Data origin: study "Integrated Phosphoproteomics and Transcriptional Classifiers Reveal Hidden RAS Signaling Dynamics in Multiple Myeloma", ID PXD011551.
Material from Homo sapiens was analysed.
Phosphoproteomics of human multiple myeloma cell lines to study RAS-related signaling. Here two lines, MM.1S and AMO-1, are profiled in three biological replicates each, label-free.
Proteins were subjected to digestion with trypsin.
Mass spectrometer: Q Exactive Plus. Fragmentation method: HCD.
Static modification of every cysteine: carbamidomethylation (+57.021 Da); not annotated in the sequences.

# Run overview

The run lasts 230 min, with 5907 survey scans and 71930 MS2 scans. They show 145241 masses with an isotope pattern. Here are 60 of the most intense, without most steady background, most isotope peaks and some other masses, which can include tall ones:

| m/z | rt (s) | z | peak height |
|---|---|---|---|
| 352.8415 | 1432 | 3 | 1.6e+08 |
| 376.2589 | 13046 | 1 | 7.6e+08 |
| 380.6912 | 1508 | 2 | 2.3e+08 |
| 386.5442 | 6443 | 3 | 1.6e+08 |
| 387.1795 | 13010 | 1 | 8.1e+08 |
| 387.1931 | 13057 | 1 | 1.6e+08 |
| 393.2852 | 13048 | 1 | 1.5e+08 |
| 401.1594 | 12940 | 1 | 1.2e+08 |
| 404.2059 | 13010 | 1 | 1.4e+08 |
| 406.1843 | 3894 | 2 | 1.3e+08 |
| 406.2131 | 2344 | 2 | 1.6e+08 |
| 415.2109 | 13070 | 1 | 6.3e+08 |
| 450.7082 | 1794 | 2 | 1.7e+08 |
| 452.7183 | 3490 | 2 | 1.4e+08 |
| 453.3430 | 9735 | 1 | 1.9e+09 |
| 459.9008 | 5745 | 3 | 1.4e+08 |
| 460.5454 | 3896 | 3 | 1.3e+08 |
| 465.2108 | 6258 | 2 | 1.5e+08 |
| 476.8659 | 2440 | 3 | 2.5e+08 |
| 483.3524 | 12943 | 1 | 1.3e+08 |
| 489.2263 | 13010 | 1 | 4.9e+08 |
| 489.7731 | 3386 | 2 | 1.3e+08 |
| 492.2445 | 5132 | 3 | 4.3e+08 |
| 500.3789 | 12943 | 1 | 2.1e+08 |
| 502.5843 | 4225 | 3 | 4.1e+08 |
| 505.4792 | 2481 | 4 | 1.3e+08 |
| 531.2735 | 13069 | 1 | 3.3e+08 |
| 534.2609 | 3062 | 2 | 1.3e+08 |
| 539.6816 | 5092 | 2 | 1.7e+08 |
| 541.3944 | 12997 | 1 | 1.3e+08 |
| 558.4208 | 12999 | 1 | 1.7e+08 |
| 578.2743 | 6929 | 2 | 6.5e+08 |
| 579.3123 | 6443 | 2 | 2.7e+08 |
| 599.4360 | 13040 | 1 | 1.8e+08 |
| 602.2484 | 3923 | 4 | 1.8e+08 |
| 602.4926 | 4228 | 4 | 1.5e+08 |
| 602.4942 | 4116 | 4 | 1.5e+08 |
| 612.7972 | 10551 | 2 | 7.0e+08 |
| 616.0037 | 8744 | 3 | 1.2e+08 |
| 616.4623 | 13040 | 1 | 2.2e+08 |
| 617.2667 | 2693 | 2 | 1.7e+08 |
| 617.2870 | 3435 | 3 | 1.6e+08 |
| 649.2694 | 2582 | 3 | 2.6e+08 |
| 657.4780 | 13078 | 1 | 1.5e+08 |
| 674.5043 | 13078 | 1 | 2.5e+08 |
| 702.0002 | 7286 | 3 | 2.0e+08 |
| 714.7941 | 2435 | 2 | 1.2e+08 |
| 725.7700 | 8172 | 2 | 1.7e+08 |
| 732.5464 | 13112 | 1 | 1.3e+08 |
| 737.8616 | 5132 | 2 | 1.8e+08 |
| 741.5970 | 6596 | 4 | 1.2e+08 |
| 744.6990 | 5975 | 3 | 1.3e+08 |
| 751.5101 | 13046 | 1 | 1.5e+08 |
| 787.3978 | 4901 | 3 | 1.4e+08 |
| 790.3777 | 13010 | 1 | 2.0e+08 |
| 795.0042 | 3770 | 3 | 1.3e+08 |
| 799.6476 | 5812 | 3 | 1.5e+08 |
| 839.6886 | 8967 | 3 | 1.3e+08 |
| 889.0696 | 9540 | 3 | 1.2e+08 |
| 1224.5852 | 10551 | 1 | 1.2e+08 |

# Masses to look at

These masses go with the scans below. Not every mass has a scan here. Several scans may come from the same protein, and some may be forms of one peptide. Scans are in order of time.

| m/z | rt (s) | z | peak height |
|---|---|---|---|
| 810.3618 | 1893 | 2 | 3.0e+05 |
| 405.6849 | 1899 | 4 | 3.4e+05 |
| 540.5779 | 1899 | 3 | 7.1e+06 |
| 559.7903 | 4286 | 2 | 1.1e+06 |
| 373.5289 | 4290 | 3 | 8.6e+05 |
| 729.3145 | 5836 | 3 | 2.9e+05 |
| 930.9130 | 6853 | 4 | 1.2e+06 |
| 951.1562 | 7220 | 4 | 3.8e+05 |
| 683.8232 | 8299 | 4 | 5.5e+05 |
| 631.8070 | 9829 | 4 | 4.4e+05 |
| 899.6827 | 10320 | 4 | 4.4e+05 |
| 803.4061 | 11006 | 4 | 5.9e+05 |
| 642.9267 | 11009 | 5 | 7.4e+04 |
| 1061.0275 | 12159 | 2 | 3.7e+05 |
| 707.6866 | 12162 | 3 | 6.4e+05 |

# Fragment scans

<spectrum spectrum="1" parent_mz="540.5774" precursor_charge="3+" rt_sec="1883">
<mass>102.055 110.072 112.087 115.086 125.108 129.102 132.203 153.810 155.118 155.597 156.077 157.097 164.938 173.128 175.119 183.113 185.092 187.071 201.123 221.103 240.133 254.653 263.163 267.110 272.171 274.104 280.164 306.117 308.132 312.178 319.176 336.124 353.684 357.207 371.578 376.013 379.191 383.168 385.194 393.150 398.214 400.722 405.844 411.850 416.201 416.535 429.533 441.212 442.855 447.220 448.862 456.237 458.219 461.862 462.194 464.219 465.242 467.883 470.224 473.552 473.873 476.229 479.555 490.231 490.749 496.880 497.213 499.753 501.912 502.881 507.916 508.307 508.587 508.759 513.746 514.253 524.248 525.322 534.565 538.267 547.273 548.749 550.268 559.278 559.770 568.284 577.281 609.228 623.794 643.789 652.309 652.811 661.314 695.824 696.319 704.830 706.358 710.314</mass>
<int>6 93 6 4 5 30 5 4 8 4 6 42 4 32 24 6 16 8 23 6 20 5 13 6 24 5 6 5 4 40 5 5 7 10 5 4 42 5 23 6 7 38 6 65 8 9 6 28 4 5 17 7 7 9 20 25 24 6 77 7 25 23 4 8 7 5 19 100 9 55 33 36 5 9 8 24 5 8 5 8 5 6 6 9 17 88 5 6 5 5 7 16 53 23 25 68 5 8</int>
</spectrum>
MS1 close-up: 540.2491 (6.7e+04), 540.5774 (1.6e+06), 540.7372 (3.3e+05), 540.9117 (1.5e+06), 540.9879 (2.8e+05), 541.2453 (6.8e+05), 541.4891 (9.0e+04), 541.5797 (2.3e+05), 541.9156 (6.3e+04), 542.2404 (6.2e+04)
Sequence: LSGEHS(+79.97)ESSTPRPR (very high)
Ions assigned:
| m/z | ion |
|---|---|
| 102.06 | Imm-E |
| 110.07 | Imm-H |
| 112.09 | Imm-R-NH3 |
| 173.13 | a2 |
| 175.12 | y1 |
| 183.11 | b2-H2O |
| 187.07 | internal GE |
| 201.12 | b2 |
| 240.13 | b3-H2O |
| 254.65 | y4-NH3^2 |
| 263.16 | y4^2 |
| 267.11 | internal EH |
| 272.17 | y2 |
| 274.10 | internal SGE |
| 357.21 | y6^2 |
| 400.72 | y7^2 |
| 456.24 | y8-H2O^2 |
| 465.24 | y8^2 |
| 473.87 | y12^3 |
| 499.75 | y9-H3PO4^2 |
| 502.88 | y13^3 |
| 507.92 | prec-H3PO4^3 |
| 508.31 | y4-NH3 |
| 524.25 | b5 |
| 525.32 | y4 |
| 534.57 | prec-H2O^3 |
| 548.75 | y9^2 |
| 568.28 | y10-H3PO4^2 |
| 661.31 | y12-H3PO4^2 |
| 704.83 | y13-H3PO4^2 |
| 710.31 | y12^2 |

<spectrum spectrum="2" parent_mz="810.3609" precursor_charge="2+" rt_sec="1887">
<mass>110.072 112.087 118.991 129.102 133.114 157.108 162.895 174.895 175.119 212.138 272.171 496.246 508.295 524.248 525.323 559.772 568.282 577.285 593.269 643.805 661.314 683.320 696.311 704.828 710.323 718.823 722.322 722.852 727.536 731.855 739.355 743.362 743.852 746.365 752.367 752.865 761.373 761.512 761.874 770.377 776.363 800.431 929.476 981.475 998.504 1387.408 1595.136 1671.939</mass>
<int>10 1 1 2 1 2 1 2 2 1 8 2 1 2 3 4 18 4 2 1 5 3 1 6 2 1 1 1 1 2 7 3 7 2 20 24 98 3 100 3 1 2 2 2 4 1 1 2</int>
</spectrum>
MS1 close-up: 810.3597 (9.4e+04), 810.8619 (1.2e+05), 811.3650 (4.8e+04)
The same neutral mass as scan 1, in a different charge state and at about the same time. Shared peaks include that scan's b5, y1, y2 and y4.
Sequence: LSGEHS(+79.97)ESSTPRPR (high)
Ions assigned:
| m/z | ion |
|---|---|
| 110.07 | Imm-H |
| 112.09 | Imm-R-NH3 |
| 157.11 | y1-H2O |
| 175.12 | y1 |
| 272.17 | y2 |
| 496.25 | a5 |
| 508.30 | y4-NH3 |
| 524.25 | b5 |
| 525.32 | y4 |
| 568.28 | y10-H3PO4^2 |
| 593.27 | b6-H3PO4 |
| 661.31 | y12-H3PO4^2 |
| 704.83 | y13-H3PO4^2 |
| 761.37 | prec-H3PO4^2 |
| 761.87 | prec-H3PO4^2 iso1 |
| 800.43 | y7 |
| 929.48 | y8 |
| 998.50 | y9-H3PO4 |

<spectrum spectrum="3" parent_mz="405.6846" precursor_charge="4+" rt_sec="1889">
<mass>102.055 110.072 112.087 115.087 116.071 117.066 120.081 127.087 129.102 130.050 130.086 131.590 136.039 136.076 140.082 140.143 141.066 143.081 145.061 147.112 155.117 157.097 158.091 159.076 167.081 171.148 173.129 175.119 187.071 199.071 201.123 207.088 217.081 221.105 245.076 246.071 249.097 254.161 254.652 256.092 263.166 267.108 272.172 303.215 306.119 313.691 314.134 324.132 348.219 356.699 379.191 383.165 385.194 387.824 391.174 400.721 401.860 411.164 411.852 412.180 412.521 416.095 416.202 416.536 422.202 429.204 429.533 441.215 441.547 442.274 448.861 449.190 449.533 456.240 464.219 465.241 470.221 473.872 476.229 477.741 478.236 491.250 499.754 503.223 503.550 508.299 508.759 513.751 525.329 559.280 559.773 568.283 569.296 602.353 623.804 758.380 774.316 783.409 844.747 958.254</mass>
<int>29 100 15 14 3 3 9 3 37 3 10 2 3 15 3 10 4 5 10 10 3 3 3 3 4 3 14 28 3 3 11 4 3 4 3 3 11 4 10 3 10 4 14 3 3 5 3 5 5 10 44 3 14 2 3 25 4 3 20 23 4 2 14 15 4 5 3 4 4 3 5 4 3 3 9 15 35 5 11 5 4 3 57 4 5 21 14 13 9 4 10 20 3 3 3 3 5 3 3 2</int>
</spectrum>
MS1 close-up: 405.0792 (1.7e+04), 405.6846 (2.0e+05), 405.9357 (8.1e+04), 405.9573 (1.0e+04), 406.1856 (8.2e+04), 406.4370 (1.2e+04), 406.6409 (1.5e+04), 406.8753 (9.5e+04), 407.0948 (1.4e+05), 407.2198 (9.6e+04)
The same neutral mass as scan 1, at another charge and at about the same time. Recurring here: scan 1's b2, y1, y2, y4, y4^2, y7^2, y8^2 and y12^3.
Sequence: LSGEHS(+79.97)ESSTPRPR (high)
Ions assigned:
| m/z | ion |
|---|---|
| 102.06 | Imm-E |
| 110.07 | Imm-H |
| 112.09 | Imm-R-NH3 |
| 158.09 | y1-NH3 |
| 173.13 | a2 |
| 175.12 | y1 |
| 201.12 | b2 |
| 254.16 | y2-H2O |
| 254.65 | y4-NH3^2 |
| 263.17 | y4^2 |
| 272.17 | y2 |
| 306.12 | internal GEH-H2O |
| 313.69 | y5^2 |
| 324.13 | internal GEH |
| 400.72 | y7^2 |
| 411.16 | internal SGEH |
| 411.85 | y10^3 |
| 456.24 | y8-H2O^2 |
| 465.24 | y8^2 |
| 473.87 | y12^3 |
| 499.75 | y9-H3PO4^2 |
| 508.30 | y4-NH3 |
| 525.33 | y4 |
| 568.28 | y10-H3PO4^2 |
| 783.41 | y7-NH3 |

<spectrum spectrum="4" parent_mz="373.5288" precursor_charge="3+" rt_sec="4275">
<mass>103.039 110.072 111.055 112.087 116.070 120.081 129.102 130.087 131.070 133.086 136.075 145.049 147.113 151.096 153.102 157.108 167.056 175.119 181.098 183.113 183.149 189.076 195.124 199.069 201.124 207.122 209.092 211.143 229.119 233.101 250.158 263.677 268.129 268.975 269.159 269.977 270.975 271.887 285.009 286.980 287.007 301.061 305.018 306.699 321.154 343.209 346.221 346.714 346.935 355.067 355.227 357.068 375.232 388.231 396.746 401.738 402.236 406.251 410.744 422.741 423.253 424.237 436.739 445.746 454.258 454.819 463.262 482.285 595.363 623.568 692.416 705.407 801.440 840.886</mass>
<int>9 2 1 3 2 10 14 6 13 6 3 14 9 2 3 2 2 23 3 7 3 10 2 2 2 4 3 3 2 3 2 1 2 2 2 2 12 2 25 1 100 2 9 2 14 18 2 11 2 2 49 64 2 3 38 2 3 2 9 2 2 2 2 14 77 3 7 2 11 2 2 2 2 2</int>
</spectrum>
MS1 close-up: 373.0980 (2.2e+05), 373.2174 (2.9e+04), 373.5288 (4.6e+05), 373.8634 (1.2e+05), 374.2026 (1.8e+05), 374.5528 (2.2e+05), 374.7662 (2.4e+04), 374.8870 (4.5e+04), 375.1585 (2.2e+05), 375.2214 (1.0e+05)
Sequence: LDT(+79.97)PLRPAR (very high)
Ions assigned:
| m/z | ion |
|---|---|
| 112.09 | Imm-R-NH3 |
| 157.11 | y1-H2O |
| 175.12 | y1 |
| 201.12 | a2 |
| 229.12 | b2 |
| 250.16 | y4^2 |
| 306.70 | y5^2 |
| 343.21 | y3 |
| 346.71 | y6-NH3^2 |
| 355.23 | y6^2 |
| 396.75 | y7-H3PO4^2 |
| 454.26 | y8-H3PO4^2 |
| 482.29 | y4-NH3 |
| 595.36 | y5-NH3 |
| 692.42 | y6-NH3 |

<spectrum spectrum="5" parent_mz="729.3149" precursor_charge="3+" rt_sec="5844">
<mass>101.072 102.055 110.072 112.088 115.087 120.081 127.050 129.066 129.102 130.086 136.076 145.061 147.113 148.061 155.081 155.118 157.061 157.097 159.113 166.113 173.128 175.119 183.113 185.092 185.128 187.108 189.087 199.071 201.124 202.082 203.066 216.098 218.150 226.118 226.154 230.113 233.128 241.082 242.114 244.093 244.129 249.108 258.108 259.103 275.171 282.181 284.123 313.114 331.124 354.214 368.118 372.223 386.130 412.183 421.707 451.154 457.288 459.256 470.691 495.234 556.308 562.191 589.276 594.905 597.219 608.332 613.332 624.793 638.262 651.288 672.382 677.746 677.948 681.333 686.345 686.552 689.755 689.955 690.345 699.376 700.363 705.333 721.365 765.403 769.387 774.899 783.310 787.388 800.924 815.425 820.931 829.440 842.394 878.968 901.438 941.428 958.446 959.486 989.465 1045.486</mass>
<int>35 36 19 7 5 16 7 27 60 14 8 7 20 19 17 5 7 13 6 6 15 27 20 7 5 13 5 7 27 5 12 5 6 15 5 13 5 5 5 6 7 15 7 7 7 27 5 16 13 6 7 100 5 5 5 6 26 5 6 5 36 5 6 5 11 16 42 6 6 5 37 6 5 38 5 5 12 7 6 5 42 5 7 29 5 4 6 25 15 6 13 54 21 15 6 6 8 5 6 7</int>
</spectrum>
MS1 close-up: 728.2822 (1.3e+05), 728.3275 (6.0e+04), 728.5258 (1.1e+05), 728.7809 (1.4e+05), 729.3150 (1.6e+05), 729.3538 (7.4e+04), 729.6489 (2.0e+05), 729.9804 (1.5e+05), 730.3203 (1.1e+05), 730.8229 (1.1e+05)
Sequence: LSVSSNDT(+79.97)QESGNSSGPSPGAK (very low) or LSVSS(+79.97)NDTQESGNSSGPSPGAK (very low) or LSVS(+79.97)SNDTQESGNSSGPSPGAK (very low) or LSVSSNDTQES(+79.97)GNSSGPSPGAK (very low)
These differ only in where the modification sits.
Ions assigned, assuming the first:
| m/z | ion |
|---|---|
| 101.07 | Imm-Q |
| 102.06 | Imm-E |
| 129.10 | y1-H2O |
| 130.09 | y1-NH3 |
| 147.11 | y1 |
| 173.13 | a2 |
| 183.11 | b2-H2O |
| 201.12 | b2 |
| 218.15 | y2 |
| 226.12 | internal PGA |
| 242.11 | internal SGP |
| 259.10 | internal SGN |
| 275.17 | y3 |
| 282.18 | b3-H2O |
| 354.21 | y4-H2O |
| 372.22 | y4 |
| 459.26 | y5 |
| 556.31 | y6 |
| 613.33 | y7 |
| 700.36 | y8 |
| 769.39 | y9-H2O |
| 787.39 | y9 |
| 901.44 | y10 |
| 941.43 | y11-NH3 |
| 1045.49 | y12 |

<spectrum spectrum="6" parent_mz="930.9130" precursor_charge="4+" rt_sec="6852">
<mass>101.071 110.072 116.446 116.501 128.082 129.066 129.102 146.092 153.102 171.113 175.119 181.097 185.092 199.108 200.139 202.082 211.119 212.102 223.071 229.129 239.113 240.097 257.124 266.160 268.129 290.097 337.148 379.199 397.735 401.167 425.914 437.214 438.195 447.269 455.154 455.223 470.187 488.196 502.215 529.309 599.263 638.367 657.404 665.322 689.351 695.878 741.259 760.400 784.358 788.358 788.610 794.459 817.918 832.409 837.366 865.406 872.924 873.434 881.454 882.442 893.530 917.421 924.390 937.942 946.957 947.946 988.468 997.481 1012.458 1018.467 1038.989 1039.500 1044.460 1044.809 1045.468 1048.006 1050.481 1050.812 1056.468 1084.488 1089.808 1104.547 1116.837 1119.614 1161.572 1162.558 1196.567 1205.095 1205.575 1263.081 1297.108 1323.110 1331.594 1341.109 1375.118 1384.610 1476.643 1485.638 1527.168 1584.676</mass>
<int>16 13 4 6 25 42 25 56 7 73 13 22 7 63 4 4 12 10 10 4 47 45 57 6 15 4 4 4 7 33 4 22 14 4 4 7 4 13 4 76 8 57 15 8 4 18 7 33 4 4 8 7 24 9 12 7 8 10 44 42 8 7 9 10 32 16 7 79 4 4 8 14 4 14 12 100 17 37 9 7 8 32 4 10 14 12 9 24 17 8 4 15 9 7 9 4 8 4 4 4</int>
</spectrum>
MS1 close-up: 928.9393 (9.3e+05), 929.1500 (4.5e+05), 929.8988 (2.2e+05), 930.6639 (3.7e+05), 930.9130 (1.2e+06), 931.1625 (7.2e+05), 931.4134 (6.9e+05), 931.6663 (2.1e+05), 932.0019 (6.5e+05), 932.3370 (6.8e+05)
Sequence: QQPTPTSDSSS(+79.97)DSNLTTEEDEDRPEVHKPISGR via the M+1 peak (low) or QQPTPTS(+79.97)DSSSDSNLTTEEDEDRPEVHKPISGR via the M+1 peak (very low) or QQPTPTSDS(+79.97)SSDSNLTTEEDEDRPEVHKPISGR via the M+1 peak (very low) or QQPTPTSDSS(+79.97)SDSNLTTEEDEDRPEVHKPISGR via the M+1 peak (very low)
These differ only in where the modification sits.
Ions assigned, assuming the first:
| m/z | ion |
|---|---|
| 101.07 | a1 |
| 110.07 | Imm-H |
| 171.11 | internal PT-CO |
| 175.12 | y1 |
| 181.10 | internal PT-H2O |
| 199.11 | internal PT |
| 202.08 | internal SN |
| 229.13 | a2 |
| 239.11 | b2-H2O |
| 240.10 | b2-NH3 |
| 257.12 | b2 |
| 266.16 | internal HK |
| 290.10 | internal SDS |
| 337.15 | b3-NH3 |
| 397.74 | y7^2 |
| 401.17 | internal PTSD |
| 425.91 | y11^3 |
| 437.21 | b4-H2O |
| 438.20 | b4-NH3 |
| 447.27 | y8^2 |
| 455.22 | b4 |
| 488.20 | internal PTSDS |
| 529.31 | y5 |
| 599.26 | internal PTPTSD |
| 638.37 | y11^2 |
| 657.40 | y6 |
| 665.32 | y17^3 |
| 695.88 | y12^2 |
| 760.40 | y13^2 |
| 794.46 | y7 |
| 817.92 | y14^2 |
| 837.37 | b8-H2O |
| 873.43 | y15-H2O^2 |
| 882.44 | y15^2 |
| 893.53 | y8 |
| 946.96 | y16^2 |
| 988.47 | y17-H2O^2 |
| 997.48 | y17^2 |
| 1039.50 | y18-NH3^2 |
| 1048.01 | y18^2 |
| 1104.55 | y19^2 |
| 1161.57 | y20^2 |
| 1196.57 | y21-NH3^2 |
| 1205.10 | y21^2 |
| 1297.11 | y23-H3PO4^2 |
| 1584.68 | y28^2 |

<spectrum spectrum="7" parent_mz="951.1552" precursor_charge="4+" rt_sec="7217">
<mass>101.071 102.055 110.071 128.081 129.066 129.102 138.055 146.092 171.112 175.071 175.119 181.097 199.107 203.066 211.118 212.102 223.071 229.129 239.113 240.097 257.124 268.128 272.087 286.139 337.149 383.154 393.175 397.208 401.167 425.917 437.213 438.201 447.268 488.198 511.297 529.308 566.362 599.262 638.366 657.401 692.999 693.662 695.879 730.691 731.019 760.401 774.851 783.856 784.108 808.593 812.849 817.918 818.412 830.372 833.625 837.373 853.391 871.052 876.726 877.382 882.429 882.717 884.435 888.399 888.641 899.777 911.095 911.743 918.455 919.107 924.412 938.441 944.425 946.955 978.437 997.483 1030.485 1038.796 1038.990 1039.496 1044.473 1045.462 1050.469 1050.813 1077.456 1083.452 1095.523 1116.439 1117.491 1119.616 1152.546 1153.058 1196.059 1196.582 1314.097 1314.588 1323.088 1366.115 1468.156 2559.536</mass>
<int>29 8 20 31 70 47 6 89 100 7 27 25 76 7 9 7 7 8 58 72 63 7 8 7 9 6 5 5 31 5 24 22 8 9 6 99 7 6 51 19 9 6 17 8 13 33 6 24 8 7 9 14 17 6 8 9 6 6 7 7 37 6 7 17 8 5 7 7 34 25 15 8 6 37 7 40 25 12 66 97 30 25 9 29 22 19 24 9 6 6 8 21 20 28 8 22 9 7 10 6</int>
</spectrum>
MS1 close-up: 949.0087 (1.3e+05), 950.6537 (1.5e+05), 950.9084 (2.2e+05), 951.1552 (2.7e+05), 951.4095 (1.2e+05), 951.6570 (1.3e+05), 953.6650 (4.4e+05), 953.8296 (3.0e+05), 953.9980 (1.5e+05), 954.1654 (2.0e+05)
Sequence: QQPTPTS(+79.97)DSSSDSNLT(+79.97)TEEDEDRPEVHKPISGR via the M+2 peak (very low) or QQPTPTSDS(+79.97)SSDSNLT(+79.97)TEEDEDRPEVHKPISGR via the M+2 peak (very low) or QQPTPTSDSSS(+79.97)DSNLT(+79.97)TEEDEDRPEVHKPISGR via the M+2 peak (very low) or QQPTPTSDSS(+79.97)SDSNLT(+79.97)TEEDEDRPEVHKPISGR via the M+2 peak (very low)
These differ only in where the modification sits.
Ions assigned, assuming the first:
| m/z | ion |
|---|---|
| 101.07 | a1 |
| 102.06 | Imm-E |
| 110.07 | Imm-H |
| 171.11 | internal PT-CO |
| 175.07 | internal SS |
| 175.12 | y1 |
| 181.10 | internal PT-H2O |
| 199.11 | internal PT |
| 203.07 | internal DS |
| 229.13 | a2 |
| 239.11 | b2-H2O |
| 240.10 | b2-NH3 |
| 257.12 | b2 |
| 337.15 | b3-NH3 |
| 397.21 | internal PTPT |
| 425.92 | y11^3 |
| 437.21 | b4-H2O |
| 438.20 | b4-NH3 |
| 447.27 | y8^2 |
| 511.30 | y5-H2O |
| 529.31 | y5 |
| 638.37 | y11^2 |
| 657.40 | y6 |
| 695.88 | y12^2 |
| 760.40 | y13^2 |
| 817.92 | y14^2 |
| 818.41 | y14^2 iso1 |
| 830.37 | y21^3 |
| 837.37 | b8-H3PO4 |
| 882.43 | y15^2 |
| 924.41 | b9-H3PO4 |
| 938.44 | y16-NH3^2 |
| 946.96 | y16^2 |
| 997.48 | y17^2 |
| 1038.99 | y18-H3PO4^2 |
| 1039.50 | y18-H3PO4^2 iso1 |
| 1083.45 | y28^3 |
| 1119.62 | y10 |

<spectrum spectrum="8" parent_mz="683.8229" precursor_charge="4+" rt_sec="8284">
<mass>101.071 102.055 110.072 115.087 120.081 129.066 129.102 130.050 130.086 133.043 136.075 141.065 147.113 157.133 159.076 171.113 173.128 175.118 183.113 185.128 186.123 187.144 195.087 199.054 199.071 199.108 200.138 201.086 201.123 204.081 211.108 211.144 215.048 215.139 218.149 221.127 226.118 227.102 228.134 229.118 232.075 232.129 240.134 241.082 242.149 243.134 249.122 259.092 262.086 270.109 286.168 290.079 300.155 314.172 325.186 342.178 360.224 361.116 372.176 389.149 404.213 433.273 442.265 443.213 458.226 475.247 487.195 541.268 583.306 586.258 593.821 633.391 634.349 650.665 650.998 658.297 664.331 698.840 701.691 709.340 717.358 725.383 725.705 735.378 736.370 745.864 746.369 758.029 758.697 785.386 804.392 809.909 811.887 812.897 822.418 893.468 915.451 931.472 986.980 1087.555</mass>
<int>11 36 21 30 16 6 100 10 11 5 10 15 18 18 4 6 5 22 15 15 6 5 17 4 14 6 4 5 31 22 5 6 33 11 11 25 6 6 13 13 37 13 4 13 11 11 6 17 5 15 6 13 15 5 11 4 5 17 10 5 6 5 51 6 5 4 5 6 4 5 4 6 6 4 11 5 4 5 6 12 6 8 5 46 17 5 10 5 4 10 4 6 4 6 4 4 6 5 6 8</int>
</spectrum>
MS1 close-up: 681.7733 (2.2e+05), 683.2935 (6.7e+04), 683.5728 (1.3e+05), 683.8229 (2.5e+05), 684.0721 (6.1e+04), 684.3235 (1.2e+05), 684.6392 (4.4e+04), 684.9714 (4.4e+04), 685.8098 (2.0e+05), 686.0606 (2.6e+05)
Sequence: ACEVALEEIKAETEKQS(+79.97)PPHGEAK via the M+1 peak (moderate) or ACEVALEEIKAET(+79.97)EKQSPPHGEAK via the M+1 peak (very low)
These differ only in where the modification sits.
Ions assigned, assuming the first:
| m/z | ion |
|---|---|
| 101.07 | Imm-Q |
| 102.06 | Imm-E |
| 110.07 | Imm-H |
| 129.10 | y1-H2O |
| 130.09 | y1-NH3 |
| 133.04 | Imm-C(cam) |
| 147.11 | y1 |
| 200.14 | y2-H2O |
| 201.12 | y2-NH3 |
| 204.08 | a2 |
| 218.15 | y2 |
| 232.08 | b2 |
| 300.16 | internal EVA |
| 314.17 | internal ALE |
| 361.12 | b3 |
| 372.18 | internal LEE |
| 389.15 | internal CEV |
| 404.21 | y4 |
| 442.27 | internal EIKA |
| 443.21 | internal ALEE |
| 541.27 | y5 |
| 717.36 | y7-H2O |
| 735.38 | y7 |
| 745.86 | y14-H3PO4^2 |
| 746.37 | y14-H3PO4^2 iso1 |
| 758.03 | y20^3 |
| 804.39 | y8-H3PO4 |
| 809.91 | y15-H3PO4^2 |
| 915.45 | b16^2 |
| 1087.56 | y20-H3PO4^2 |

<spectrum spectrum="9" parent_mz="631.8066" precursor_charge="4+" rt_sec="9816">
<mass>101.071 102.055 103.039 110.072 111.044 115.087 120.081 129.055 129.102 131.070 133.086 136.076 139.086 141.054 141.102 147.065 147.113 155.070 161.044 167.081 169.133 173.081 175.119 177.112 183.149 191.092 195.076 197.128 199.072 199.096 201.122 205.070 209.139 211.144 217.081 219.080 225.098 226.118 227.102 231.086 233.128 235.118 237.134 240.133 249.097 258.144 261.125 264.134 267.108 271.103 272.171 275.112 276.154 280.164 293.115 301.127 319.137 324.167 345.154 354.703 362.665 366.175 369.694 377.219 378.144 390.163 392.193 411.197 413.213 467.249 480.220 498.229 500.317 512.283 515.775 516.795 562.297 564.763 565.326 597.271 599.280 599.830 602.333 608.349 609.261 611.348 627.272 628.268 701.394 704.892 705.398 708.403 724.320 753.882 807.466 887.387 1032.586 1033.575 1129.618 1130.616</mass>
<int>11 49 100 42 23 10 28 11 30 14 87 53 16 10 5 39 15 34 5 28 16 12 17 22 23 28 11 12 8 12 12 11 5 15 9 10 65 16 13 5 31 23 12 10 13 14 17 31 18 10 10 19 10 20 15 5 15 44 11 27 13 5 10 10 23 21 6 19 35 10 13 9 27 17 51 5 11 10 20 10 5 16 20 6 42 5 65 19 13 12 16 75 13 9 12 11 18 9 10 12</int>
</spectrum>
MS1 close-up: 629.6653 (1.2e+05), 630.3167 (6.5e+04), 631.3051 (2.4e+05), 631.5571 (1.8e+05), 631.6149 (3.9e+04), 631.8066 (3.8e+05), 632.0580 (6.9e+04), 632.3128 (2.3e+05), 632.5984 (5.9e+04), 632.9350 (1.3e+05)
Sequence: unassigned

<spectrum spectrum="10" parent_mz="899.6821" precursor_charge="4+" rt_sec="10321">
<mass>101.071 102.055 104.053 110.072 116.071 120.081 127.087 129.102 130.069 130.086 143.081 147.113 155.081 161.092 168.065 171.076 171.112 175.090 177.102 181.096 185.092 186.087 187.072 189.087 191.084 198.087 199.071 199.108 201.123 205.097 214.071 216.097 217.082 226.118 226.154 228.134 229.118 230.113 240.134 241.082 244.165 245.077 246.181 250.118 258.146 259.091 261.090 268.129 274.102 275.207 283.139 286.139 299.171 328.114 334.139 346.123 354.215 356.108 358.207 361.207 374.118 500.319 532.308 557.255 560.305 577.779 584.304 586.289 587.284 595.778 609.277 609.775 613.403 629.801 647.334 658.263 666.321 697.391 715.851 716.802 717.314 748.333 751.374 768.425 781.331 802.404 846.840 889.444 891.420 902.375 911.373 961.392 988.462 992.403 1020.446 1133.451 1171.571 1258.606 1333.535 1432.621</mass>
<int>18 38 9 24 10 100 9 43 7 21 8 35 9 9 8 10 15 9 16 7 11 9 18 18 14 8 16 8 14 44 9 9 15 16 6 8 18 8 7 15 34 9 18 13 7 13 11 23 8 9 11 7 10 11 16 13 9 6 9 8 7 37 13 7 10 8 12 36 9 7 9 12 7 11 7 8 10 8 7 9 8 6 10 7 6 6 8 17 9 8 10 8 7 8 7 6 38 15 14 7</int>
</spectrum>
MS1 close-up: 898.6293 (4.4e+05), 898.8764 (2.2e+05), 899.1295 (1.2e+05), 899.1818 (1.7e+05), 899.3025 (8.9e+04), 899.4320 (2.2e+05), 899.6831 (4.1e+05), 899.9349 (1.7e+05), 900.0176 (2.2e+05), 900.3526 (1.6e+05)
Sequence: STPSTSTT(+79.97)PTATQPTSLGQLAVQSPGQSNQTTNPK via the M+2 peak (very low) or STPSTS(+79.97)TTPTATQPTSLGQLAVQSPGQSNQTTNPK via the M+2 peak (very low) or STPS(+79.97)TSTTPTATQPTSLGQLAVQSPGQSNQTTNPK via the M+2 peak (very low) or STPSTST(+79.97)TPTATQPTSLGQLAVQSPGQSNQTTNPK via the M+2 peak (very low)
These differ only in where the modification sits.
Ions assigned, assuming the first:
| m/z | ion |
|---|---|
| 101.07 | Imm-Q |
| 129.10 | y1-H2O |
| 130.09 | y1-NH3 |
| 147.11 | y1 |
| 161.09 | a2 |
| 171.08 | b2-H2O |
| 189.09 | b2 |
| 226.15 | y2-H2O |
| 244.17 | y2 |
| 258.15 | a3 |
| 268.13 | b3-H2O |
| 283.14 | internal PGQ |
| 286.14 | b3 |
| 299.17 | internal LGQ |
| 358.21 | y3 |
| 560.31 | y5 |
| 577.78 | y11-NH3^2 |
| 584.30 | internal PTSLGQ |
| 586.29 | y11^2 |
| 629.80 | y12^2 |
| 802.40 | y7 |
| 889.44 | y8 |
| 1171.57 | y11 |
| 1258.61 | y12 |

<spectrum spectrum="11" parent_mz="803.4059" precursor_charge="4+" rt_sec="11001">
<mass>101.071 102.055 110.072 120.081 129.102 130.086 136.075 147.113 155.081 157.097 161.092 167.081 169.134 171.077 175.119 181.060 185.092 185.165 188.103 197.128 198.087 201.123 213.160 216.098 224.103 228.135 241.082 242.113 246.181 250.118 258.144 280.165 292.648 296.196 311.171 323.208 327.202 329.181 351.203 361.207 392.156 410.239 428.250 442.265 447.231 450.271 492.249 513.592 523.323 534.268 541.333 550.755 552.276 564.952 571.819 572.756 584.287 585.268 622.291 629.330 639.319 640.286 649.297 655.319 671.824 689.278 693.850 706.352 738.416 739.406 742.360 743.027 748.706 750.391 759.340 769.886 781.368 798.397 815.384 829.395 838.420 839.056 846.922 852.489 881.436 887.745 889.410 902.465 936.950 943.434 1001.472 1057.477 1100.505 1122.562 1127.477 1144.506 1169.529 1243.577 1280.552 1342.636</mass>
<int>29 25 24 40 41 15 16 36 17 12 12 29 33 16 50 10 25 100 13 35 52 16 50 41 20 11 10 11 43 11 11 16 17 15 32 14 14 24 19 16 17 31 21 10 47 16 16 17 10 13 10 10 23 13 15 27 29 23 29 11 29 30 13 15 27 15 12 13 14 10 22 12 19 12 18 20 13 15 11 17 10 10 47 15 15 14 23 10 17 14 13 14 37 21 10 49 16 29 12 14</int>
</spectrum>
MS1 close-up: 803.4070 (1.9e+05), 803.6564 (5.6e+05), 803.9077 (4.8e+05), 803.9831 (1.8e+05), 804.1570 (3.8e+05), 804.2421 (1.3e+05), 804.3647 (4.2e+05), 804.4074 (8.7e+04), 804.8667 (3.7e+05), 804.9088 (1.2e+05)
Sequence: LVNTLNTIPSLGQS(+79.97)PGPVVVSNNSSAHGSQR (high) or LVNTLNTIPS(+79.97)LGQSPGPVVVSNNSSAHGSQR (very low)
These differ only in where the modification sits.
Ions assigned, assuming the first:
| m/z | ion |
|---|---|
| 101.07 | Imm-Q |
| 110.07 | Imm-H |
| 155.08 | internal PG |
| 157.10 | internal PS-CO |
| 167.08 | internal PS-H2O |
| 169.13 | internal PV-CO |
| 175.12 | y1 |
| 185.09 | internal PS |
| 185.17 | a2 |
| 188.10 | internal NT-CO |
| 197.13 | internal PV |
| 198.09 | internal NT-H2O |
| 201.12 | internal SL |
| 213.16 | b2 |
| 216.10 | internal NT |
| 228.14 | internal LN |
| 258.14 | internal SLG |
| 292.65 | y5^2 |
| 296.20 | internal PVV |
| 311.17 | internal NTL-H2O |
| 327.20 | b3 |
| 329.18 | internal NTL |
| 351.20 | internal PGPV |
| 410.24 | b4-H2O |
| 428.25 | b4 |
| 442.27 | internal LNTI |
| 447.23 | y4 |
| 450.27 | internal PGPVV |
| 513.59 | y15^3 |
| 523.32 | b5-H2O |
| 541.33 | b5 |
| 564.95 | y17^3 |
| 572.76 | y11^2 |
| 584.29 | y5 |
| 622.29 | y12^2 |
| 655.32 | y6 |
| 671.82 | y13^2 |
| 738.42 | b7-H2O |
| 739.41 | b7-NH3 |
| 742.36 | y7 |
| 769.89 | y15^2 |
| 781.37 | y23^3 |
| 798.40 | y16^2 |
| 829.40 | y8 |
| 846.92 | y17^2 |
| 852.49 | b8-NH3 |
| 881.44 | y18-H3PO4^2 |
| 943.43 | y9 |
| 1057.48 | y10 |
| 1122.56 | y23-H3PO4^2 |
| 1127.48 | y11-NH3 |
| 1144.51 | y11 |
| 1243.58 | y12 |
| 1342.64 | y13 |

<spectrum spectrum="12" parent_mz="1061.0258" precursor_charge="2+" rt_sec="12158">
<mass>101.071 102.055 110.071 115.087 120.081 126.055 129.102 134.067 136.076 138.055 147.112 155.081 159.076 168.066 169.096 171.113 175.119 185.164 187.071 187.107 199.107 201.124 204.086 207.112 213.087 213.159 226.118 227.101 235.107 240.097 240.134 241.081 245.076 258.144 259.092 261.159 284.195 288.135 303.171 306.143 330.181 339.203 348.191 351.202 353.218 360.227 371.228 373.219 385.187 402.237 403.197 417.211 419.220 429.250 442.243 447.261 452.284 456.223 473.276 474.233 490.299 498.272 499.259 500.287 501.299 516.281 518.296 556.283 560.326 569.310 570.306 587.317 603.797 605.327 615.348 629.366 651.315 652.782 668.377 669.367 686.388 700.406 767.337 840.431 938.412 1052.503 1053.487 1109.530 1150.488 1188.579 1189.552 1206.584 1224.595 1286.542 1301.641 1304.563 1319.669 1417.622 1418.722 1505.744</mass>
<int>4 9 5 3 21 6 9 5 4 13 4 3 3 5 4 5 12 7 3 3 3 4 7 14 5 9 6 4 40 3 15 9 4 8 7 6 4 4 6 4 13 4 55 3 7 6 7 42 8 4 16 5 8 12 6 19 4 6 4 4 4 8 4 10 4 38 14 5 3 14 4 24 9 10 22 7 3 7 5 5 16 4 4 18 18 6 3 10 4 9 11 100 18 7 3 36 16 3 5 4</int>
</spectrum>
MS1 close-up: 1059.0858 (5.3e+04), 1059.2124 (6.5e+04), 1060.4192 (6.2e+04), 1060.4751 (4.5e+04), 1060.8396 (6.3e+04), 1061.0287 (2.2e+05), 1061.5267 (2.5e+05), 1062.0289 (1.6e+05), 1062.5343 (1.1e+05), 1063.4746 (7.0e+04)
Sequence: SFLVASVLPGPDGNINS(+79.97)PTR (very high)
Ions assigned:
| m/z | ion |
|---|---|
| 120.08 | Imm-F |
| 155.08 | internal PG |
| 159.08 | internal AS |
| 169.10 | internal SV-H2O |
| 171.11 | internal VA |
| 175.12 | y1 |
| 185.16 | internal LV-CO |
| 187.11 | internal SV |
| 199.11 | internal PT |
| 207.11 | a2 |
| 213.09 | internal PD |
| 213.16 | internal LV |
| 235.11 | b2 |
| 240.13 | internal VAS-H2O |
| 258.14 | internal VAS |
| 261.16 | internal FL |
| 284.20 | internal LVA |
| 330.18 | b3-H2O |
| 348.19 | b3 |
| 360.23 | internal FLV |
| 371.23 | internal LVAS |
| 373.22 | y3 |
| 429.25 | b4-H2O |
| 442.24 | y4-H3PO4 |
| 447.26 | b4 |
| 490.30 | a5 |
| 500.29 | b5-H2O |
| 518.30 | b5 |
| 556.28 | y5-H3PO4 |
| 587.32 | b6-H2O |
| 603.80 | y12-H3PO4^2 |
| 605.33 | b6 |
| 652.78 | y12^2 |
| 669.37 | y6-H3PO4 |
| 686.39 | b7-H2O |
| 767.34 | y6 |
| 840.43 | y8-H3PO4 |
| 938.41 | y8 |
| 1052.50 | prec-NH3^2 |
| 1109.53 | y11-H3PO4 |
| 1150.49 | y10 |
| 1206.58 | y12-H3PO4 |
| 1286.54 | y12-H2O |
| 1304.56 | y12 |
| 1319.67 | y13-H3PO4 |
| 1418.72 | y14-H3PO4 |

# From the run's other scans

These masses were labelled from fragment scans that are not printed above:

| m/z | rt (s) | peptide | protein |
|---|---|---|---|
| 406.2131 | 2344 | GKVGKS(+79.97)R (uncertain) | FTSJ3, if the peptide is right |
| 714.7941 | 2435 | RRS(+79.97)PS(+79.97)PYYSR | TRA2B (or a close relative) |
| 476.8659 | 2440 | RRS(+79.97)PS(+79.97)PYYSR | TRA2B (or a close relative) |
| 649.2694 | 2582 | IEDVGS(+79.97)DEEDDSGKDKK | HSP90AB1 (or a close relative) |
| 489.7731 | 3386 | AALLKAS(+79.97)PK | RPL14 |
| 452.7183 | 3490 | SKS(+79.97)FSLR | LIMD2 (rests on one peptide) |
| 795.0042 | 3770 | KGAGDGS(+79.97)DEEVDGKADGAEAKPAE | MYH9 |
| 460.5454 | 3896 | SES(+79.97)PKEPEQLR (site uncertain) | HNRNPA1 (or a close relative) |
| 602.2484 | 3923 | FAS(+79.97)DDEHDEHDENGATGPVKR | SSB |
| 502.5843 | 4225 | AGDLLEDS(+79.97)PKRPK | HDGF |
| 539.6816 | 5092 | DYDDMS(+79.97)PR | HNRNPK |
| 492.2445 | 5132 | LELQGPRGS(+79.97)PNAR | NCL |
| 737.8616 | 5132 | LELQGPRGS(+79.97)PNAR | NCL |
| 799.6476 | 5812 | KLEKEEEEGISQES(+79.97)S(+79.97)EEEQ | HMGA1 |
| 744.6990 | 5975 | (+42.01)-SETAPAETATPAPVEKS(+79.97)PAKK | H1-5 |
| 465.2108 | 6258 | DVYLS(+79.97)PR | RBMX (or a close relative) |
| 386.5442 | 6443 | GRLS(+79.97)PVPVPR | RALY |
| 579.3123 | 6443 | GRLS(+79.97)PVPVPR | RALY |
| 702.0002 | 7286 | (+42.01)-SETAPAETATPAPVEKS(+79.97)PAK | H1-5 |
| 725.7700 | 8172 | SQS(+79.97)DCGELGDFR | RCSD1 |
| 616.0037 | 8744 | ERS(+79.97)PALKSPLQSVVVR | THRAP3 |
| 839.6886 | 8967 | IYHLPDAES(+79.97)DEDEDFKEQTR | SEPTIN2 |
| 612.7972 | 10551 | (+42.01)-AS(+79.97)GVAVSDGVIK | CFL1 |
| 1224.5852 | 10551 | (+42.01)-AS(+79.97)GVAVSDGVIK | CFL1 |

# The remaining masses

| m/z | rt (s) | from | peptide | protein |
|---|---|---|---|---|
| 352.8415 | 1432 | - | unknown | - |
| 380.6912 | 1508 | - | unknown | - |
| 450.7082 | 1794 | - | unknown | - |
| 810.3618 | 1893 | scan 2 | LSGEHS(+79.97)ESSTPRPR | POGZ |
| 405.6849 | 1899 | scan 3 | LSGEHS(+79.97)ESSTPRPR | POGZ |
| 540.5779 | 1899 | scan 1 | LSGEHS(+79.97)ESSTPRPR | POGZ |
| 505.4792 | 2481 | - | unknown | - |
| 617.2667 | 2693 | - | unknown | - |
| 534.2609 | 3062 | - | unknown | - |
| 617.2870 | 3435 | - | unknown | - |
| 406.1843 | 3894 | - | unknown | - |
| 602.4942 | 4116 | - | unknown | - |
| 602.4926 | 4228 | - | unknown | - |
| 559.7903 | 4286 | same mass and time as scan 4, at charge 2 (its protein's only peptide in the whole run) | LDT(+79.97)PLRPAR | LY9 (rests on one peptide) |
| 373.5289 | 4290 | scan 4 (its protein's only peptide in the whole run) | LDT(+79.97)PLRPAR | LY9 (rests on one peptide) |
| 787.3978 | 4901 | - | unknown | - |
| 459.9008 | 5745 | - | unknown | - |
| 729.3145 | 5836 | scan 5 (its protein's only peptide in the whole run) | LSVSSNDT(+79.97)QESGNSSGPSPGAK (site uncertain) | ARFGEF1 (rests on one peptide) |
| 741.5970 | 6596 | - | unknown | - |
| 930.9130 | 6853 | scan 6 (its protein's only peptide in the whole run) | QQPTPTSDSSS(+79.97)DSNLTTEEDEDRPEVHKPISGR via the M+1 peak (only a guess) | LY9, if the peptide is right (rests on one peptide) |
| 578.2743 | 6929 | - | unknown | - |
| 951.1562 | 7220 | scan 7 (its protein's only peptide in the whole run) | QQPTPTS(+79.97)DSSSDSNLT(+79.97)TEEDEDRPEVHKPISGR via the M+2 peak (only a guess) | LY9, if the peptide is right (rests on one peptide) |
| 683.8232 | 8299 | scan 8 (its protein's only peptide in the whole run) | ACEVALEEIKAETEKQS(+79.97)PPHGEAK via the M+1 peak (site uncertain) | ARFGEF1 (rests on one peptide) |
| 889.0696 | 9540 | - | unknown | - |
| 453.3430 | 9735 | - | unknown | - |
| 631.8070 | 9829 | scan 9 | unknown | - |
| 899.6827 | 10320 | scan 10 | STPSTSTT(+79.97)PTATQPTSLGQLAVQSPGQSNQTTNPK via the M+2 peak (only a guess) | POGZ, if the peptide is right |
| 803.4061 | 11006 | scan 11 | LVNTLNTIPSLGQS(+79.97)PGPVVVSNNSSAHGSQR (site uncertain) | POGZ |
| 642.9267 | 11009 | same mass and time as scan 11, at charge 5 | LVNTLNTIPSLGQS(+79.97)PGPVVVSNNSSAHGSQR (site uncertain) | POGZ |
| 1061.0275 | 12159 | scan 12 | SFLVASVLPGPDGNINS(+79.97)PTR | POGZ |
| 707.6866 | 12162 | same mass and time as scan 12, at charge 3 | SFLVASVLPGPDGNINS(+79.97)PTR | POGZ |
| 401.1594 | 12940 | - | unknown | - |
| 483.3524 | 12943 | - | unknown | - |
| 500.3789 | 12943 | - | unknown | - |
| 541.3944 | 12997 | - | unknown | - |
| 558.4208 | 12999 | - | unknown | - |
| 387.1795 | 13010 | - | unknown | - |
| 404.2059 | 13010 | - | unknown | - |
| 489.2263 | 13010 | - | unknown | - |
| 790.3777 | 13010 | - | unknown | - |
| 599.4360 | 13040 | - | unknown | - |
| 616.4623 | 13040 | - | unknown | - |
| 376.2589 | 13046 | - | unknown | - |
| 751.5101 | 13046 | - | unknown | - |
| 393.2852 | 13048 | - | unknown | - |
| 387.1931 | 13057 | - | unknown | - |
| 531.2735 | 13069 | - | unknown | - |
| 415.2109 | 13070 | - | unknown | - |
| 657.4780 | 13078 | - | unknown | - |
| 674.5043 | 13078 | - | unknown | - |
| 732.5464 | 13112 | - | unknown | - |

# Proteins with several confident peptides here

- Scans 1, 2, 3, 11 and 12: 3 peptides of Pogo transposable element with ZNF domain (POGZ, Q7Z3K3). These scans cover residues 320-350, 1322-1341 and 1359-1372 of its 1410 residues. Scan 10 may belong here too.
- Scans 5 and 8: 2 peptides of Brefeldin A-inhibited guanine nucleotide-exchange protein 1 (ARFGEF1, Q9Y6D6). These scans cover residues 36-59 and 393-414 of its 1849 residues.